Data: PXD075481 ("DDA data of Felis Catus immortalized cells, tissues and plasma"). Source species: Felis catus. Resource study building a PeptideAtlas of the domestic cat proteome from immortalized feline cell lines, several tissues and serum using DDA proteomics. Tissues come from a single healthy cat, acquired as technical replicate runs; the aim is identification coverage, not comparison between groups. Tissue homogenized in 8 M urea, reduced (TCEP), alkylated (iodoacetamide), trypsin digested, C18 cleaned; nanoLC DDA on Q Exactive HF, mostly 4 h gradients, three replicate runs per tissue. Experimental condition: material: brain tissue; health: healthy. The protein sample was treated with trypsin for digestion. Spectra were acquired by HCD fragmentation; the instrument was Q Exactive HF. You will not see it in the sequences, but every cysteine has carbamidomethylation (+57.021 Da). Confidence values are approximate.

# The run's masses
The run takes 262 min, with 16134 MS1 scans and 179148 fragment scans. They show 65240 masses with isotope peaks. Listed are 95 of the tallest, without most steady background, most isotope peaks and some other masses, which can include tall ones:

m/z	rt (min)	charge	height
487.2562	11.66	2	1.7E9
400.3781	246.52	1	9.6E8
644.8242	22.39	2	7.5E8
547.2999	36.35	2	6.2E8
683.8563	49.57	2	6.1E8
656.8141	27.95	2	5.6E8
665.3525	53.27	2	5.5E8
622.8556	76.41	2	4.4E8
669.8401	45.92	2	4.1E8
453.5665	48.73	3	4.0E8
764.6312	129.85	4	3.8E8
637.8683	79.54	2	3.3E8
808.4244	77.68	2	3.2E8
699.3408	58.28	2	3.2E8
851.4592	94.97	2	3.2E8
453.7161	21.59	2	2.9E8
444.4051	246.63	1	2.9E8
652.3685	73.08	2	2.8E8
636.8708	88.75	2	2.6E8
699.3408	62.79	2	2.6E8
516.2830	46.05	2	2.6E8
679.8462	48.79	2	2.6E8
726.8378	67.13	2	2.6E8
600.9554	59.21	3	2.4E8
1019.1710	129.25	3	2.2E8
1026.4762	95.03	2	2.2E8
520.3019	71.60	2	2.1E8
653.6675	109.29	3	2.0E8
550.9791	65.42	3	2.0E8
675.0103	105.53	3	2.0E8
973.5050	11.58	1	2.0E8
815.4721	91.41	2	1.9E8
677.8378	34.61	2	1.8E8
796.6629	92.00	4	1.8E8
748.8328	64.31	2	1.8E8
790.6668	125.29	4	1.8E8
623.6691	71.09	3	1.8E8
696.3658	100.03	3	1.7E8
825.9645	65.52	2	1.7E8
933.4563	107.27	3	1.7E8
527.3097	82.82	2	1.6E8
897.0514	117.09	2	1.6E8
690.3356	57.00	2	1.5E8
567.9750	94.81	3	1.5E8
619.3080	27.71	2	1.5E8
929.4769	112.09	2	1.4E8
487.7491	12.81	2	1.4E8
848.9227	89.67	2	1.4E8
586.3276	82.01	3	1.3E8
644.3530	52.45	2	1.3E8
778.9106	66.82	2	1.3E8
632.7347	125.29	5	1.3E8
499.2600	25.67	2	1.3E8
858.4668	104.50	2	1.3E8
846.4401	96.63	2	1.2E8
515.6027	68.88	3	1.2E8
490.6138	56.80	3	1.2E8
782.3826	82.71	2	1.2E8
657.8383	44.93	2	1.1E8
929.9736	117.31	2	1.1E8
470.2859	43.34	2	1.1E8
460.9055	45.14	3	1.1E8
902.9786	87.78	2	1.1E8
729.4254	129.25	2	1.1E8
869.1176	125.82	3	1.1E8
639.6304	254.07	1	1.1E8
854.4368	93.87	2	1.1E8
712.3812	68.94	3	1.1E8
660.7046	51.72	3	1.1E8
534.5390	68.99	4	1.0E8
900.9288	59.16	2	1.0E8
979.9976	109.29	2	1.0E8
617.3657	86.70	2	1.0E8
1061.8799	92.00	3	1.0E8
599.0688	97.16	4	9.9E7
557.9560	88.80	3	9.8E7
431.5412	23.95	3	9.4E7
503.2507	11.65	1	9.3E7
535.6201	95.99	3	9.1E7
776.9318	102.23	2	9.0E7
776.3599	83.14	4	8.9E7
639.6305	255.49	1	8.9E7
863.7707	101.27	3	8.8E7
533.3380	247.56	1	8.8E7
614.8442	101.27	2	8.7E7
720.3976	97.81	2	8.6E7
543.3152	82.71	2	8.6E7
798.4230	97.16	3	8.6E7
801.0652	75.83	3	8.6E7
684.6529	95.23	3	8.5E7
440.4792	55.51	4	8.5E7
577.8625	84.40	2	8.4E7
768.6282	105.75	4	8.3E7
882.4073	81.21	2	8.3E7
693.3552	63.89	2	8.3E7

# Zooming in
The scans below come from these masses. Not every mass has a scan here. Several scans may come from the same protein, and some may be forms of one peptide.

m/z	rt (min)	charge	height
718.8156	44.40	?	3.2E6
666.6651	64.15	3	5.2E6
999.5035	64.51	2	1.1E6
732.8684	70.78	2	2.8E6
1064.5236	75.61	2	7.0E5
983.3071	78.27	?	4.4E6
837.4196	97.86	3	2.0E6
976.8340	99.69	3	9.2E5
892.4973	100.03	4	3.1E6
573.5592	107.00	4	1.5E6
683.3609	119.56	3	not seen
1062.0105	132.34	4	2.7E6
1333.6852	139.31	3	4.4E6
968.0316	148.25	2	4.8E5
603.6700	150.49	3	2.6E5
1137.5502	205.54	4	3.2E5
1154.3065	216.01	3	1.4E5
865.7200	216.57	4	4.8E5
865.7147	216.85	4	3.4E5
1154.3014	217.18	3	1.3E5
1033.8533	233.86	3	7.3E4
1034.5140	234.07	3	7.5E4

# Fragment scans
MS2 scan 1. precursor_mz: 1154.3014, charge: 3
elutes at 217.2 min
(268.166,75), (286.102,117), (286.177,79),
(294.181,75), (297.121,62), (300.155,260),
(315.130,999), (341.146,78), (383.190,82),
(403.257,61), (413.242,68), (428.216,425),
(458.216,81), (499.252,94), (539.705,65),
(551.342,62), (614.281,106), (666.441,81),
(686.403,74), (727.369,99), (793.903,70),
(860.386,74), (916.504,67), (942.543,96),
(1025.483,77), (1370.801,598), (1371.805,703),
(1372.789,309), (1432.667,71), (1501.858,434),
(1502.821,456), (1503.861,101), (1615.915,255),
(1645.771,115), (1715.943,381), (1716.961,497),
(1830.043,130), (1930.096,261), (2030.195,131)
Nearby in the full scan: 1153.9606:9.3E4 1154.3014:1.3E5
Peak assignments:
666.44,y5
942.54,y7
1370.80,y11
1501.86,y12
1715.94,y14
1930.10,y16
315.13,b3
428.22,b4
499.25,b5
614.28,b6
727.37,b7
297.12,b3-18
268.17,int SVV-18
286.18,int SVV
300.16,int IAD
413.24,int IADI
1371.81,y11 isotope
First choice: DAQIADILSTSESVVTITIMPAFIFEHIIKR via the M+2 peak (prob. 0.90)

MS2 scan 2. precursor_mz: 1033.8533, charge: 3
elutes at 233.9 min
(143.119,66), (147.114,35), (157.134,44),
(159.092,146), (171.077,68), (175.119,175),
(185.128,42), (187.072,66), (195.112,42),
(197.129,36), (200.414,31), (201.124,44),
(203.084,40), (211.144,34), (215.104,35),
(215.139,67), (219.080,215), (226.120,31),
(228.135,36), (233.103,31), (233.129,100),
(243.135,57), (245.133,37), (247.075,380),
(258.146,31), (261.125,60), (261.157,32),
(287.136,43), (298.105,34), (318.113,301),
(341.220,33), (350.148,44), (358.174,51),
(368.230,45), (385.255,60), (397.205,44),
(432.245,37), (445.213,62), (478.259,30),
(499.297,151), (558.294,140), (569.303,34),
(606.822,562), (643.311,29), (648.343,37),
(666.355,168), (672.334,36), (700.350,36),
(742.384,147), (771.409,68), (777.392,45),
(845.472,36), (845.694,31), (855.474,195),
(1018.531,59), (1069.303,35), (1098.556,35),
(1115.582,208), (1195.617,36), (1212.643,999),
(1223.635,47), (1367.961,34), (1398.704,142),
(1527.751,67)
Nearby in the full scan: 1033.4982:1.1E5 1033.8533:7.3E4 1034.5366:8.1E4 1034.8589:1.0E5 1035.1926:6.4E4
Peak assignments:
175.12,y1
385.26,y3
499.30,y4
742.38,y6
855.47,y7
1018.53,y8
1115.58,y9
558.29,y9^2+
1212.64,y10
606.82,y10^2+
1398.70,y12
1527.75,y13
215.10,b2
771.41,b7
368.23,y3-17
1098.56,y9-17
1195.62,y10-17
157.13,int AI-28
185.13,int AI
187.07,int EG
195.11,int PP
201.12,int SL
203.08,int MA
211.14,int PL
215.14,int IE-28
228.14,int LN
233.13,int PY-28
243.14,int IE
245.13,int IM
258.15,int SLG
261.13,int PY
358.17,int PPY
445.21,int MAIE
159.09,immonium W
First choice: VDIWSLGIMAIEMIEGEPPYLNENPLR (prob. 0.90)

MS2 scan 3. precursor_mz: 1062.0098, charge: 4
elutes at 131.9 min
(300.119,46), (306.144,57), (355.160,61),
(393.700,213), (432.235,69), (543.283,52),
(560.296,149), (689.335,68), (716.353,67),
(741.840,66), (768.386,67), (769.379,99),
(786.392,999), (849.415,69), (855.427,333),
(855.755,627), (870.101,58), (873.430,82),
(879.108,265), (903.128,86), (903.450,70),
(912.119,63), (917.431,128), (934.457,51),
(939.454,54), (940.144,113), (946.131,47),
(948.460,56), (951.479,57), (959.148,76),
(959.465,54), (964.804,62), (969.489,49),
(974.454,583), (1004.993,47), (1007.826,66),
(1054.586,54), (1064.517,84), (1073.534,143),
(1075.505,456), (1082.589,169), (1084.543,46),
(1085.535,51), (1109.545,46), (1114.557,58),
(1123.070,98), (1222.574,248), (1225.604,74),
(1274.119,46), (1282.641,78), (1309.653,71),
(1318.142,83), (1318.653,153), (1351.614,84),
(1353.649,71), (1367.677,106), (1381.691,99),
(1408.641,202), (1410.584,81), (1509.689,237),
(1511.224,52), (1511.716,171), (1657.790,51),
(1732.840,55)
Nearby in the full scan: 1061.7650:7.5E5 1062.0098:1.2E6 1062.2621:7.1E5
Peak assignments:
432.24,y3
560.30,y4
689.34,y5
786.39,y6
393.70,y6^2+
917.43,y7
974.45,y8
1075.51,y9
1222.57,y10
1351.61,y11
1408.64,y12
1509.69,y13
543.28,b4
769.38,b6
969.49,b8
1082.59,b9
1381.69,b12
1657.79,b14
948.46,b16^2+
1004.99,b17^2+
1073.53,b18^2+
1123.07,b19^2+
1282.64,b22^2+
855.43,b22^3+
1318.14,b23^2+
879.11,b23^3+
1367.68,b24^2+
912.12,b24^3+
964.80,b26^3+
1511.22,b27^2+
1007.83,b27^3+
1109.55,b30^3+
768.39,y6-18
951.48,b8-18
1511.72,b13-17
939.45,b16-18^2+
1064.52,b18-18^2+
1114.56,b19-17^2+
1274.12,b22-17^2+
1309.65,b23-17^2+
1054.59,a9
300.12,int PSD
306.14,int FTG
355.16,int PEQ
855.76,b22^3+ isotope
1318.65,b23^2+ isotope
First choice: EKERPEISLPSDFEHTIHVGFDAVTGEFTGMPEQWAR via the M+2 peak (prob. 0.99)

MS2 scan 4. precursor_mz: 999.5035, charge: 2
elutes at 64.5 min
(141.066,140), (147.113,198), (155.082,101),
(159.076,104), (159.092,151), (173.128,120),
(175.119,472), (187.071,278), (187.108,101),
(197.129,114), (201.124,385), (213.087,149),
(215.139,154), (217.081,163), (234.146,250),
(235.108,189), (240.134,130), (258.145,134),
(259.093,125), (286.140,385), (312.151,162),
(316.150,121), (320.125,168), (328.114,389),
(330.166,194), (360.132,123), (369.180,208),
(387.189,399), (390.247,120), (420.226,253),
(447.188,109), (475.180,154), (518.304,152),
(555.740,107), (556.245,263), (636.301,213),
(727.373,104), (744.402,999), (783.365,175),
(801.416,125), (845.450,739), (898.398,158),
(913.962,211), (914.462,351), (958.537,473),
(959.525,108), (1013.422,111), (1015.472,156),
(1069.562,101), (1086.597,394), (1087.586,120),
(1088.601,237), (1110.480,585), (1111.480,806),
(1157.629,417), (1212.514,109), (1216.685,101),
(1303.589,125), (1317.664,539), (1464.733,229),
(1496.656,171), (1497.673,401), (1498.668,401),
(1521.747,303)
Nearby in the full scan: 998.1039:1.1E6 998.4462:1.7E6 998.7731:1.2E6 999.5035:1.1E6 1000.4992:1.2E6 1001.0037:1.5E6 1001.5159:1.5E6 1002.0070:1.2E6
Peak assignments:
175.12,y1
390.25,y3
518.30,y4
744.40,y6
845.45,y7
958.54,y8
1086.60,y9
1157.63,y10
1317.66,y11
1464.73,y12
1521.75,y13
215.14,b2
330.17,b3
727.37,y6-17
1069.56,y9-17
197.13,b2-18
320.13,int DFG
360.13,int CAQ
First choice: LTDFGFCAQITPEQSKR (prob. 0.99)

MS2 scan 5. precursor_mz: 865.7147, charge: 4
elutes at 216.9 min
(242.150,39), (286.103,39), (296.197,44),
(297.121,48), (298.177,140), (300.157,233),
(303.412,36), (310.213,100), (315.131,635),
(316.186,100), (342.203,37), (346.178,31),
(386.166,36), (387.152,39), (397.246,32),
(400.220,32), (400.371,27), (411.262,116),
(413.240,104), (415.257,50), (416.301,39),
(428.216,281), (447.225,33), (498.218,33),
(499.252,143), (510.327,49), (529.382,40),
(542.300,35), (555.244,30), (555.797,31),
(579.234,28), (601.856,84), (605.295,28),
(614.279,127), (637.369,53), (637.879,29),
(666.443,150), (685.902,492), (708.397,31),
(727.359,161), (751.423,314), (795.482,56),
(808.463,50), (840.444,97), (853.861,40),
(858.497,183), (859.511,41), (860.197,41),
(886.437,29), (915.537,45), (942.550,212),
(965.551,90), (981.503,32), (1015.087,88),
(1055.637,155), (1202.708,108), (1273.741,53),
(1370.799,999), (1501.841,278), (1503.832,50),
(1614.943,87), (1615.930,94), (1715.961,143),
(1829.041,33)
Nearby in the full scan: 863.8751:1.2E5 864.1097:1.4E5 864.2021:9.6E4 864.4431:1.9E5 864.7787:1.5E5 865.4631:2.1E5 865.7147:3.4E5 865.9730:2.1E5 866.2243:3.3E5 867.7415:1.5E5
Peak assignments:
416.30,y3
529.38,y4
666.44,y5
795.48,y6
942.55,y7
1055.64,y8
1202.71,y9
601.86,y9^2+
1273.74,y10
637.37,y10^2+
1370.80,y11
685.90,y11^2+
1501.84,y12
751.42,y12^2+
1614.94,y13
1715.96,y14
858.50,y14^2+
1829.04,y15
965.55,y16^2+
1015.09,y17^2+
315.13,b3
428.22,b4
499.25,b5
614.28,b6
727.36,b7
840.44,b8
297.12,b3-18
400.22,a4
242.15,int QI
298.18,int TIT-18
300.16,int IAD
316.19,int TIT
342.20,int DIL
346.18,int TIM
413.24,int IADI
415.26,int ILST
First choice: DAQIADILSTSESVVTITIMPAFIFEHIIKR via the M+1 peak (prob. 0.99)

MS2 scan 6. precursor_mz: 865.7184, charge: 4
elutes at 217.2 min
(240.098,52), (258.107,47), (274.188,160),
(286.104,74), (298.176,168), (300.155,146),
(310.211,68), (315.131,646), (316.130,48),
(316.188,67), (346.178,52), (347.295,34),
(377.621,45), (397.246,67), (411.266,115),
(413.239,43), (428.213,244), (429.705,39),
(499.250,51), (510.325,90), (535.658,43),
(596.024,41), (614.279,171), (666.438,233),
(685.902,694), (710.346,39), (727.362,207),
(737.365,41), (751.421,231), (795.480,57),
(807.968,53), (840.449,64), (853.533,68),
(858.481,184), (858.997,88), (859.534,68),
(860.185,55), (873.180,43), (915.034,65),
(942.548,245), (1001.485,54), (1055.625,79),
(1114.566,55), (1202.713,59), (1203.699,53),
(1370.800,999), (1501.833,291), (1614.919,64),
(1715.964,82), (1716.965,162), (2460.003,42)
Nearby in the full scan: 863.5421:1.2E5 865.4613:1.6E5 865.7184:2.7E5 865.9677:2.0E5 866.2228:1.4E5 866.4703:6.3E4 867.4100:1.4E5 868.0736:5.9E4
Peak assignments:
666.44,y5
795.48,y6
942.55,y7
1055.63,y8
1202.71,y9
1370.80,y11
685.90,y11^2+
1501.83,y12
751.42,y12^2+
1614.92,y13
807.97,y13^2+
1715.96,y14
858.48,y14^2+
915.03,y15^2+
315.13,b3
428.21,b4
499.25,b5
614.28,b6
727.36,b7
840.45,b8
710.35,b7-17
298.18,int TIT-18
300.16,int IAD
316.19,int TIT
346.18,int TIM
413.24,int IADI
1716.97,y14 isotope
First choice: DAQIADILSTSESVVTITIMPAFIFEHIIKR via the M+1 peak (prob. 0.99)

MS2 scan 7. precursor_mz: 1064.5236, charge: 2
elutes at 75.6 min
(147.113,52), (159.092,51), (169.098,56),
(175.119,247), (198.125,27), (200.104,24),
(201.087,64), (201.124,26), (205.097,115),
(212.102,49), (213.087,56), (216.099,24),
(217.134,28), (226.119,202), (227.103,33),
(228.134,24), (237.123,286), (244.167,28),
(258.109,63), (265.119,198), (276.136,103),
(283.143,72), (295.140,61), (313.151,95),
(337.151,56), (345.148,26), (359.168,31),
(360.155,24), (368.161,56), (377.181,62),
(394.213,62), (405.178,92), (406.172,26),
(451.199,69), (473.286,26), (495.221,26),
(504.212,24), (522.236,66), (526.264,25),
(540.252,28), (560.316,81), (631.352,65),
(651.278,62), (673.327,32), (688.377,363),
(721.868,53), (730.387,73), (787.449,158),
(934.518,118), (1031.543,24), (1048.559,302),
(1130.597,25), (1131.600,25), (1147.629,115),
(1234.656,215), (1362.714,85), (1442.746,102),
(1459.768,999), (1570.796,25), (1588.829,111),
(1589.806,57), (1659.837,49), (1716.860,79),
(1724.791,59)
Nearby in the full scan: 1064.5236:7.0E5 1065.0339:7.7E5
Peak assignments:
175.12,y1
473.29,y4
560.32,y5
631.35,y6
688.38,y7
787.45,y8
934.52,y9
1048.56,y10
1147.63,y11
1234.66,y12
1362.71,y13
1459.77,y14
730.39,y14^2+
1588.83,y15
1659.84,y16
1716.86,y17
265.12,b2
540.25,b5
1031.54,y10-17
1130.60,y11-17
1442.75,y14-17
721.87,y14-17^2+
1570.80,y15-18
451.20,b4-18
522.24,b5-18
651.28,b6-18
237.12,a2
198.13,int PQ-28
201.09,int AE
205.10,int FG
216.10,int QS
226.12,int PQ
227.10,int EP
228.13,int VGA
258.11,int GAE
276.14,int FGA
295.14,int PQS-18
313.15,int PQS
368.16,int YFG
405.18,int FGAE
526.26,int PQSVN
1131.60,y11-17 isotope
First choice: TYFGAEPQSVNFVGASGQIR (prob. 0.99)

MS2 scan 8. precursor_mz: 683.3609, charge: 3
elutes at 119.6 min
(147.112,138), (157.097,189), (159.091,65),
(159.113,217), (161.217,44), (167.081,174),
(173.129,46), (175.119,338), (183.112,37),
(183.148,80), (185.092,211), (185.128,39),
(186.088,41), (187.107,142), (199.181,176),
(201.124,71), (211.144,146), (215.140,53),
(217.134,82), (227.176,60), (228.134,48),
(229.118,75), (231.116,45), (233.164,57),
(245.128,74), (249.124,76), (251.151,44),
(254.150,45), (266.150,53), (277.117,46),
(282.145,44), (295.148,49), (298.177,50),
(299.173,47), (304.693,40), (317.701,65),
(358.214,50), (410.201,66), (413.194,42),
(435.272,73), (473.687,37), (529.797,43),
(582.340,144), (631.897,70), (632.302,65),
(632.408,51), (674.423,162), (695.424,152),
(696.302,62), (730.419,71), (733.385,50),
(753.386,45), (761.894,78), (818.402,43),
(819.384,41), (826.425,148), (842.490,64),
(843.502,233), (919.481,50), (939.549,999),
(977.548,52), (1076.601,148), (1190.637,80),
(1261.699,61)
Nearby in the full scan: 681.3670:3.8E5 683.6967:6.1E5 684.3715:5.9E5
Peak assignments:
175.12,y1
435.27,y3
582.34,y4
695.42,y5
842.49,y6
939.55,y7
1076.60,y8
1190.64,y9
1261.70,y10
761.89,y12^2+
826.43,y13^2+
919.48,y15^2+
211.14,b2
298.18,b3
753.39,y12-17^2+
183.15,a2
157.10,int PS-28
159.11,int SV-28
167.08,int PS-18
185.09,int PS
186.09,int NA
187.11,int SV
201.12,int VE-28
217.13,int PF-28
229.12,int VE
245.13,int PF
249.12,int EF-28
277.12,int EF
358.21,int PFL
First choice: LPSVEFNANHPFLFFIR (prob. 0.99)

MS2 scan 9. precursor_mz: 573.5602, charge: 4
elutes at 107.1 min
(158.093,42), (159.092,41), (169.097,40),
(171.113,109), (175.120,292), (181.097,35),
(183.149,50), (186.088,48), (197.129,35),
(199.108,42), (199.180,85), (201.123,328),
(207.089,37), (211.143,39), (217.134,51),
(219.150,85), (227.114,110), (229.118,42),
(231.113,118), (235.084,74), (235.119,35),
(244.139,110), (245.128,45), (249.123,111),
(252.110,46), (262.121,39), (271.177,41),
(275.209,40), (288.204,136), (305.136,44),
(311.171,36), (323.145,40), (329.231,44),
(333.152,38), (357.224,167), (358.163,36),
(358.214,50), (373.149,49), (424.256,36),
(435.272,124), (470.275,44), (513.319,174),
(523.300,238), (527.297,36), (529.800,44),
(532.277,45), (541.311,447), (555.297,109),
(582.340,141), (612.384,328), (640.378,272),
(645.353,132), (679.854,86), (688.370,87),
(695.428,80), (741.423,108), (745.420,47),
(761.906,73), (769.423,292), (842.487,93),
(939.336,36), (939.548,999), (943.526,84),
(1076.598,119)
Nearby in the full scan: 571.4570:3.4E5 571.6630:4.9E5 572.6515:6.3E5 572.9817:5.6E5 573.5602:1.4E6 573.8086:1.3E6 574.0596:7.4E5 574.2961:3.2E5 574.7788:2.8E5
Compared with scan 8, this peptide measures about 243.15 Da heavier. The peaks in common include scan 8's y1, y3, y4, y5, y6, y7, y8 and y12^2+.
Peak assignments:
175.12,y1
288.20,y2
435.27,y3
582.34,y4
695.43,y5
842.49,y6
939.55,y7
470.28,y7^2+
1076.60,y8
688.37,y11^2+
761.91,y12^2+
244.14,b2
357.22,b3
541.31,b5
640.38,b6
769.42,b7
158.09,y1-17
271.18,y2-17
679.85,y11-17^2+
227.11,b2-17
523.30,b5-18
329.23,a3
612.38,a6
741.42,a7
183.15,int LP-28
186.09,int NA
201.12,int VE-28
211.14,int LP
217.13,int PF-28
229.12,int VE
235.12,int HP
245.13,int PF
252.11,int NH
262.12,int FN
323.15,int ANH
358.21,int PFL
555.30,int FLFF
First choice: SRLPSVEFNANHPFLFFIR (prob. 0.99)

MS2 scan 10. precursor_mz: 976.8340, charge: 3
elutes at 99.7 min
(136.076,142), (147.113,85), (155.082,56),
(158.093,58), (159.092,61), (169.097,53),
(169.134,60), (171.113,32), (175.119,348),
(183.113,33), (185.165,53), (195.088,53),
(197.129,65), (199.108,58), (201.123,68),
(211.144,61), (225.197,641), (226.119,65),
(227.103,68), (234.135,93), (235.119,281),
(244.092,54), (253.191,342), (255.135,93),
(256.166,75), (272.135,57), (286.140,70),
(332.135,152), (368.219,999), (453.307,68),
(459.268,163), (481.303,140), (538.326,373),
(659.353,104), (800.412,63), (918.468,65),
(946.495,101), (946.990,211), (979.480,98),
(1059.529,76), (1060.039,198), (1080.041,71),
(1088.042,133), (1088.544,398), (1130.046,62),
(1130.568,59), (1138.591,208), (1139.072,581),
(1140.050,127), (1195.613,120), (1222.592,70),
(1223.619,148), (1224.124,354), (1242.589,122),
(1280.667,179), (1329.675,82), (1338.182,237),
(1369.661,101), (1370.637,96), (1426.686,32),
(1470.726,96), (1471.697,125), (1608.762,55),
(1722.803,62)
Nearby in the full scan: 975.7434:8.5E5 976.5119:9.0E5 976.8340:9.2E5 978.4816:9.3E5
Peak assignments:
175.12,y1
1329.68,y13
1080.04,y22^2+
800.41,b16^2+
918.47,b18^2+
158.09,y1-17
First choice: QEVASVRSLSSTGSLPVHAPHTGDAATPR (prob. 0.25) or other (prob. 0.75)

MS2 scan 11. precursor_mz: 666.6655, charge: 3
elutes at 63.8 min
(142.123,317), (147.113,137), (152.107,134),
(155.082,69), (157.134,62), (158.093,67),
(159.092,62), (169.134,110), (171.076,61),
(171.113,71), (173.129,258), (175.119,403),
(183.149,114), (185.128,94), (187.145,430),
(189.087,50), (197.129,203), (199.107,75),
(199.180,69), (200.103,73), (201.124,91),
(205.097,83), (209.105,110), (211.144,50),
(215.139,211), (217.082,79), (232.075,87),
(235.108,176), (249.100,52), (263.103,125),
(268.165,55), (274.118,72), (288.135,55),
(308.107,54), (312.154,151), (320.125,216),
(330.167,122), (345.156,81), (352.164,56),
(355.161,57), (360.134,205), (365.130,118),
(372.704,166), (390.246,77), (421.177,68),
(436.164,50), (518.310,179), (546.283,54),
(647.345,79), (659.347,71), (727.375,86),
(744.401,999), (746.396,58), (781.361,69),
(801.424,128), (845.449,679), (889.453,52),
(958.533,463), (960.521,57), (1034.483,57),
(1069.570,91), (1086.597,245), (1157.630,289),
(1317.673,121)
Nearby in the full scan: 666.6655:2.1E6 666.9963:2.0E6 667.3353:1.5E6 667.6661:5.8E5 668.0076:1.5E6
The same neutral mass as scan 4, at another charge. Shared peaks include that scan's y1, y3, y4, y6, y7, y8, y9 and y10.
Peak assignments:
175.12,y1
390.25,y3
518.31,y4
647.35,y5
744.40,y6
372.70,y6^2+
845.45,y7
958.53,y8
1086.60,y9
1157.63,y10
215.14,b2
330.17,b3
158.09,y1-17
727.38,y6-17
1069.57,y9-17
197.13,b2-18
312.15,b3-18
187.15,a2
171.11,int TP-28
189.09,int TD-28
199.11,int TP
200.10,int AQ
205.10,int FG
217.08,int TD
232.08,int CA
235.11,int DF-28
263.10,int DF
308.11,int FC
320.13,int DFG
352.16,int FGF
355.16,int PEQ
360.13,int CAQ
365.13,int GFC
436.16,int GFCA
First choice: LTDFGFCAQITPEQSKR (prob. 0.99)

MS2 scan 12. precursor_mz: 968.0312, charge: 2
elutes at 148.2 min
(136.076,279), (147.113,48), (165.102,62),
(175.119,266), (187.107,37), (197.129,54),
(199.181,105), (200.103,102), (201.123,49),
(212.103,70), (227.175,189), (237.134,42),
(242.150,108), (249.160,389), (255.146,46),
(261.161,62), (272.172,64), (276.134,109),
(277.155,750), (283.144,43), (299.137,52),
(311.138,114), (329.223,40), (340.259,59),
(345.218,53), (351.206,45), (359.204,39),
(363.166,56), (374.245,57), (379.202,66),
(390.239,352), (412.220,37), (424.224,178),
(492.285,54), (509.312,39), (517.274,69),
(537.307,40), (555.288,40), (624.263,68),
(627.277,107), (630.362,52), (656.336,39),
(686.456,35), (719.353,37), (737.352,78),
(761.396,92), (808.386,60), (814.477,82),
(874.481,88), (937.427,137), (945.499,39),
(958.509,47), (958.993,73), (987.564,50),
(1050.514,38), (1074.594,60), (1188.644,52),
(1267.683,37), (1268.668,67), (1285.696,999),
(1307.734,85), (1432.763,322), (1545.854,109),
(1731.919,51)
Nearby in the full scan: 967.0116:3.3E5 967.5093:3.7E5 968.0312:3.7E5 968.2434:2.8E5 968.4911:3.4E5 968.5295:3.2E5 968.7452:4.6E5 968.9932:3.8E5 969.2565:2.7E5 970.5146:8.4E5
Peak assignments:
175.12,y1
272.17,y2
359.20,y3
517.27,y5
630.36,y6
761.40,y7
874.48,y8
987.56,y9
1074.59,y10
1188.64,y11
1285.70,y12
1432.76,y13
1545.85,y14
277.16,b2
390.24,b3
255.15,y2-17
1267.68,y12-18
1268.67,y12-17
249.16,a2
199.18,int LL-28
201.12,int SL
212.10,int PN
227.18,int LL
261.16,int LF
299.14,int PNS
340.26,int LLL
374.25,int LLF
412.22,int PNSL
136.08,immonium Y
First choice: YLLLFPNSLLMLSASPR (prob. 0.99)

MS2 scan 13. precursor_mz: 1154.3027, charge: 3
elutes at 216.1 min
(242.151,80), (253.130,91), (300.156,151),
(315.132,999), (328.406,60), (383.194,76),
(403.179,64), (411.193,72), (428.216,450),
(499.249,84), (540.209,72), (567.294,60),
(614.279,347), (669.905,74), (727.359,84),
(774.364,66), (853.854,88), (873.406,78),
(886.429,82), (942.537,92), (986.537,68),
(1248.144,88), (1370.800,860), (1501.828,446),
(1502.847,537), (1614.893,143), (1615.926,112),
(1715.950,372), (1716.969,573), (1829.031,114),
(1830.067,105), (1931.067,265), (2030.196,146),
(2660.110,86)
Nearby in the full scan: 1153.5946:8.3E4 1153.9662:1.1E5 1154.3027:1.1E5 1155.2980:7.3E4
Peak assignments:
942.54,y7
1370.80,y11
1501.83,y12
1614.89,y13
1715.95,y14
1829.03,y15
315.13,b3
428.22,b4
499.25,b5
614.28,b6
727.36,b7
411.19,b4-17
242.15,int QI
300.16,int IAD
403.18,int SESV
First choice: DAQIADILSTSESVVTITIMPAFIFEHIIKR via the M+2 peak (prob. 0.90)

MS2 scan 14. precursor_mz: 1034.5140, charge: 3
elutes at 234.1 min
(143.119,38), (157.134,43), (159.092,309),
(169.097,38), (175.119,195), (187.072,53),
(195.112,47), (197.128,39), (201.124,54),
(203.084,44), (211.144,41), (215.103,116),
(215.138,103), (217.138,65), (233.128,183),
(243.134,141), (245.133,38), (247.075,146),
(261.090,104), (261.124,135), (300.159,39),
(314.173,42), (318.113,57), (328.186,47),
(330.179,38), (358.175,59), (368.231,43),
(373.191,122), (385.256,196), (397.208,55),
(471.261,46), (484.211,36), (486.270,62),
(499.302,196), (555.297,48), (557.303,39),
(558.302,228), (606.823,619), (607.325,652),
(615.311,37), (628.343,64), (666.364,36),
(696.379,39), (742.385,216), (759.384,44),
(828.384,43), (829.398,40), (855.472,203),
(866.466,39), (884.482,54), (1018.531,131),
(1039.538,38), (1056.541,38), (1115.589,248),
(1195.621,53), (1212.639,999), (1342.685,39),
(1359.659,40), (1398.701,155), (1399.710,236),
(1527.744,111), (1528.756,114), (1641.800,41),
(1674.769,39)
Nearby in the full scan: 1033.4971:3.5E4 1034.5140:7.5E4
Peak assignments:
175.12,y1
385.26,y3
499.30,y4
628.34,y5
742.39,y6
855.47,y7
1018.53,y8
1115.59,y9
558.30,y9^2+
1212.64,y10
606.82,y10^2+
1398.70,y12
1527.74,y13
215.10,b2
328.19,b3
884.48,b8
368.23,y3-17
1195.62,y10-17
696.38,b6-18
187.07,int EG
195.11,int PP
201.12,int SL
203.08,int MA
211.14,int PL
215.14,int IE-28
217.14,int IM-28
233.13,int PY-28
243.13,int IE
245.13,int IM
261.12,int PY
314.17,int AIE
358.18,int PPY
373.19,int GIMA
471.26,int PPYL
159.09,immonium W
607.33,y10^2+ isotope
1399.71,y12 isotope
1528.76,y13 isotope
First choice: VDIWSLGIMAIEM[+15.9949]VEGEPPYLNENPLR (prob. 0.65) or VDIWSLGIM[+15.9949]AIEMVEGEPPYLNENPLR (prob. 0.30)
These differ only in where the modification sits.

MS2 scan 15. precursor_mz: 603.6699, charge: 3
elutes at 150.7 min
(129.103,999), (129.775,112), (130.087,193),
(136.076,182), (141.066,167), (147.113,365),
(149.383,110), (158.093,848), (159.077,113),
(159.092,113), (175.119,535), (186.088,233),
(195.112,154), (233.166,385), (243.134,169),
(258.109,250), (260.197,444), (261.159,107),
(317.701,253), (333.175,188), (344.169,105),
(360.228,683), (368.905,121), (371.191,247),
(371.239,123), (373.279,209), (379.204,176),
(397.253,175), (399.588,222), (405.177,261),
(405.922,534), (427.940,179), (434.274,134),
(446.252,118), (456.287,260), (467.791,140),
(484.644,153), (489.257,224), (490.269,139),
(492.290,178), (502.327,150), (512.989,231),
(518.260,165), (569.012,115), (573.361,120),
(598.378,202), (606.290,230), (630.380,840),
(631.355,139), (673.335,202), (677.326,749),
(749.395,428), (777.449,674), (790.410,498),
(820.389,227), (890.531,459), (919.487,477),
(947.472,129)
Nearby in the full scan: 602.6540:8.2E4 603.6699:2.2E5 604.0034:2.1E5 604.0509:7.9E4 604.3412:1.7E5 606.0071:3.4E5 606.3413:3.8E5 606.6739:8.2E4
Peak assignments:
147.11,y1
260.20,y2
373.28,y3
502.33,y4
573.36,y5
630.38,y6
777.45,y7
890.53,y8
186.09,b2
673.34,b6
820.39,b7
919.49,b8
129.10,y1-18
130.09,y1-17
158.09,a2
258.11,int GAE
360.23,int LFV
371.19,int GAEI
405.18,int FGAE
First choice: NAMDKLFVLFGAEILK (prob. 0.99)

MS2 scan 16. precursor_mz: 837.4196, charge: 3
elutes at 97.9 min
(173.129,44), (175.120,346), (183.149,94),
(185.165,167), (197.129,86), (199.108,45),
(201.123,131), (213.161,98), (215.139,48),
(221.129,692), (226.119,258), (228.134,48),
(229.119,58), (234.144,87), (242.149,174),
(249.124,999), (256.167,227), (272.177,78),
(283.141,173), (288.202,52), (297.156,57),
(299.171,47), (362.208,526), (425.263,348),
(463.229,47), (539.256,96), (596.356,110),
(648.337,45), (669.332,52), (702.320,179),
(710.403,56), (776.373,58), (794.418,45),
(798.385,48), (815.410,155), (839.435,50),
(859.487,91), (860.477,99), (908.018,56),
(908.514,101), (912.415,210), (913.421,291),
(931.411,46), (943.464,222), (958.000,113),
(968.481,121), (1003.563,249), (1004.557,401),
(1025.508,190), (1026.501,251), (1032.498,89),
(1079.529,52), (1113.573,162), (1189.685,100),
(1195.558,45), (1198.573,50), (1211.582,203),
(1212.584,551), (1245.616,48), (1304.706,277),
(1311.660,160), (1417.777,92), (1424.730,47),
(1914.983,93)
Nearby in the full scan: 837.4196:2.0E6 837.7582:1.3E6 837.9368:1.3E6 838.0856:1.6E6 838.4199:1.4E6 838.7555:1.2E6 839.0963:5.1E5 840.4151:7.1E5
Peak assignments:
175.12,y1
539.26,y4
702.32,y5
815.41,y6
943.46,y7
1113.57,y9
242.15,b2
710.40,b6
839.44,b7
968.48,b8
798.39,y6-17
463.23,y7-18^2+
First choice: LQAFHIEEPQAMGLQLYYNSR via the M+2 peak (prob. 0.80) or LQAFHIEEPQ[+0.9840]AMGLQLYYNSR via the M+1 peak (prob. 0.20)
Deamidation and a 13C precursor both add about 1 Da.

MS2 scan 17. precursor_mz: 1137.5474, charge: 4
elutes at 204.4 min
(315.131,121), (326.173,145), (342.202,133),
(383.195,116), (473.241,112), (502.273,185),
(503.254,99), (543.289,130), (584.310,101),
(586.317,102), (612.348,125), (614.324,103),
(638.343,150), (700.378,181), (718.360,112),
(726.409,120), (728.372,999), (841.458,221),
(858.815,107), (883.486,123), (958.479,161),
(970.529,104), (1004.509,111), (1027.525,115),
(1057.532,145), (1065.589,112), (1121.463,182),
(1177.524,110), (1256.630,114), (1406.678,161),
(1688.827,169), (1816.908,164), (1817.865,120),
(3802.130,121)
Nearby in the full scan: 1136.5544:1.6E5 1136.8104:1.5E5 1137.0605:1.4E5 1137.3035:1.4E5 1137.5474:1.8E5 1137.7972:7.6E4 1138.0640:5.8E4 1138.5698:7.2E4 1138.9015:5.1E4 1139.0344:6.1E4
Peak assignments:
502.27,y4
728.37,y6
841.46,y7
1688.83,y14
1816.91,y15
958.48,y16^2+
473.24,b5
586.32,b6
First choice: LSSANISYLMGNLEEICSFQQMLVQSLEECTKLPEAQQR via the M+2 peak (prob. 0.25) or LSSANISYLMGN[+0.9840]LEEICSFQQMLVQSLEECTKLPEAQQR via the M+1 peak (prob. 0.20) or LSSANISYLMGNLEEICSFQQ[+0.9840]MLVQSLEECTKLPEAQQR via the M+1 peak (prob. 0.05) or LSSANISYLMGNLEEICSFQ[+0.9840]QMLVQSLEECTKLPEAQQR via the M+1 peak (prob. 0.05) or other (prob. 0.45)
Deamidation and a 13C precursor both add about 1 Da.

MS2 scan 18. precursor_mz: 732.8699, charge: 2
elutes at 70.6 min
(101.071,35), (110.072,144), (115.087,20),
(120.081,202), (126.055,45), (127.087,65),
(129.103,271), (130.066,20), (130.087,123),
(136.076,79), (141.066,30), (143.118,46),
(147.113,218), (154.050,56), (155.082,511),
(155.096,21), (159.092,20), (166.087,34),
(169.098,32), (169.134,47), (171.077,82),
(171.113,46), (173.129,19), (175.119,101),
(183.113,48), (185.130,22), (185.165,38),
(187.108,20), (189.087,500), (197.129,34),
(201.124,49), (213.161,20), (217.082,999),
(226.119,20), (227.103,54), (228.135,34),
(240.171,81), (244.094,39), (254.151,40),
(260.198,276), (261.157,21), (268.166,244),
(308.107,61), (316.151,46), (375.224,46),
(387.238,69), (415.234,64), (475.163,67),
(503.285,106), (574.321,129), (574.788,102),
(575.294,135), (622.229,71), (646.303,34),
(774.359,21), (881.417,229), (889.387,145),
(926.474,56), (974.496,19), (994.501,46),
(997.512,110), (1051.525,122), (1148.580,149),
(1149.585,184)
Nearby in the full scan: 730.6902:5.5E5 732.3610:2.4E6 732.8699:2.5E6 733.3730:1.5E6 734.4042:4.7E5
Peak assignments: no ion series assigned
First choice: no peptide assigned

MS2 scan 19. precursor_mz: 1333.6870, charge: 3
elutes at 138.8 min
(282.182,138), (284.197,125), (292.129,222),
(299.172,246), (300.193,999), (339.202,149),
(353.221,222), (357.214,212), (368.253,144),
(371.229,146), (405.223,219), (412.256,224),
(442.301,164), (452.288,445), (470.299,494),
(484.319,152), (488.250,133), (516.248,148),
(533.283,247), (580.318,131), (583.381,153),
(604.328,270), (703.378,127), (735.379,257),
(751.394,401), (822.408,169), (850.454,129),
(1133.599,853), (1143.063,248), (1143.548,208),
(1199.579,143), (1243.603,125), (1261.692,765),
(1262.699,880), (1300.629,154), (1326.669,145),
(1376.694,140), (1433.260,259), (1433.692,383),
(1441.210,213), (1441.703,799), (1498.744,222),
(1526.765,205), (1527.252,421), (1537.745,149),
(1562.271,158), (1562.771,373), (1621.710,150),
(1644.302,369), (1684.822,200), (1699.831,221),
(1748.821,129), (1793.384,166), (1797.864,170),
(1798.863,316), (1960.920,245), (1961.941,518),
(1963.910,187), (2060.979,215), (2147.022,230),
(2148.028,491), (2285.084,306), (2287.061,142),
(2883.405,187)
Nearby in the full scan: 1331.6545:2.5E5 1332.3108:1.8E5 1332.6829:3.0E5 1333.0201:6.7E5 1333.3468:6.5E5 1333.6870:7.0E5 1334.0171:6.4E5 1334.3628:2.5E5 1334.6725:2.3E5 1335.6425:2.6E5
Peak assignments: no ion series assigned
First choice: no confident match

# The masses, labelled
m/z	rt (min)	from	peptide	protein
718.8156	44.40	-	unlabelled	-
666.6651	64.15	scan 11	LTDFGFCAQITPEQSKR	PAK1
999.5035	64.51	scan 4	LTDFGFCAQITPEQSKR	PAK1
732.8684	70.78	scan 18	unlabelled	-
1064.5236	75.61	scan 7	TYFGAEPQSVNFVGASGQIR	SERPINB10
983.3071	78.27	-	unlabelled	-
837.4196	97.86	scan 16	LQAFHIEEPQAMGLQLYYNSR via the M+2 peak (uncertain)	SERPINB10
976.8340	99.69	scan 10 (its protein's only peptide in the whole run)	QEVASVRSLSSTGSLPVHAPHTGDAATPR (only a guess)	DLC1, if the peptide is right (rests on one peptide)
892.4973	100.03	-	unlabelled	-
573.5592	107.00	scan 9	SRLPSVEFNANHPFLFFIR	SERPINB10
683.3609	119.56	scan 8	LPSVEFNANHPFLFFIR	SERPINB10
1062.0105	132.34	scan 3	EKERPEISLPSDFEHTIHVGFDAVTGEFTGMPEQWAR via the M+2 peak	PAK1
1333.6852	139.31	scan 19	unlabelled	-
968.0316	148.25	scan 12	YLLLFPNSLLMLSASPR	ARHGEF7
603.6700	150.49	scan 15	NAMDKLFVLFGAEILK	TALDO1
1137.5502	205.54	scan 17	LSSANISYLMGNLEEICSFQQMLVQSLEECTKLPEAQQR via the M+2 peak (only a guess)	ARHGEF7, if the peptide is right
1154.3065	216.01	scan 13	DAQIADILSTSESVVTITIMPAFIFEHIIKR via the M+2 peak	SDCBP
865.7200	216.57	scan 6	DAQIADILSTSESVVTITIMPAFIFEHIIKR via the M+1 peak	SDCBP
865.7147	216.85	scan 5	DAQIADILSTSESVVTITIMPAFIFEHIIKR via the M+1 peak	SDCBP
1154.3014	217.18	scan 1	DAQIADILSTSESVVTITIMPAFIFEHIIKR via the M+2 peak	SDCBP
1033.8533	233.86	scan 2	VDIWSLGIMAIEMIEGEPPYLNENPLR	PAK1
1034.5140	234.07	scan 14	VDIWSLGIMAIEM[+15.9949]VEGEPPYLNENPLR (site uncertain)	a variant or close relative of PAK1

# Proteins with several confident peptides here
- Scans 2, 3, 4, 11 and 14: 4 peptides of non-specific serine/threonine protein kinase (PAK1, A0ABI8AHK4) or of its close relatives.
- Scans 7, 8, 9 and 16: 4 peptides of Serpin B10 (SERPINB10, A0ABI7X796). These scans cover residues 131-150, 225-245 and 362-380 of its 396 residues.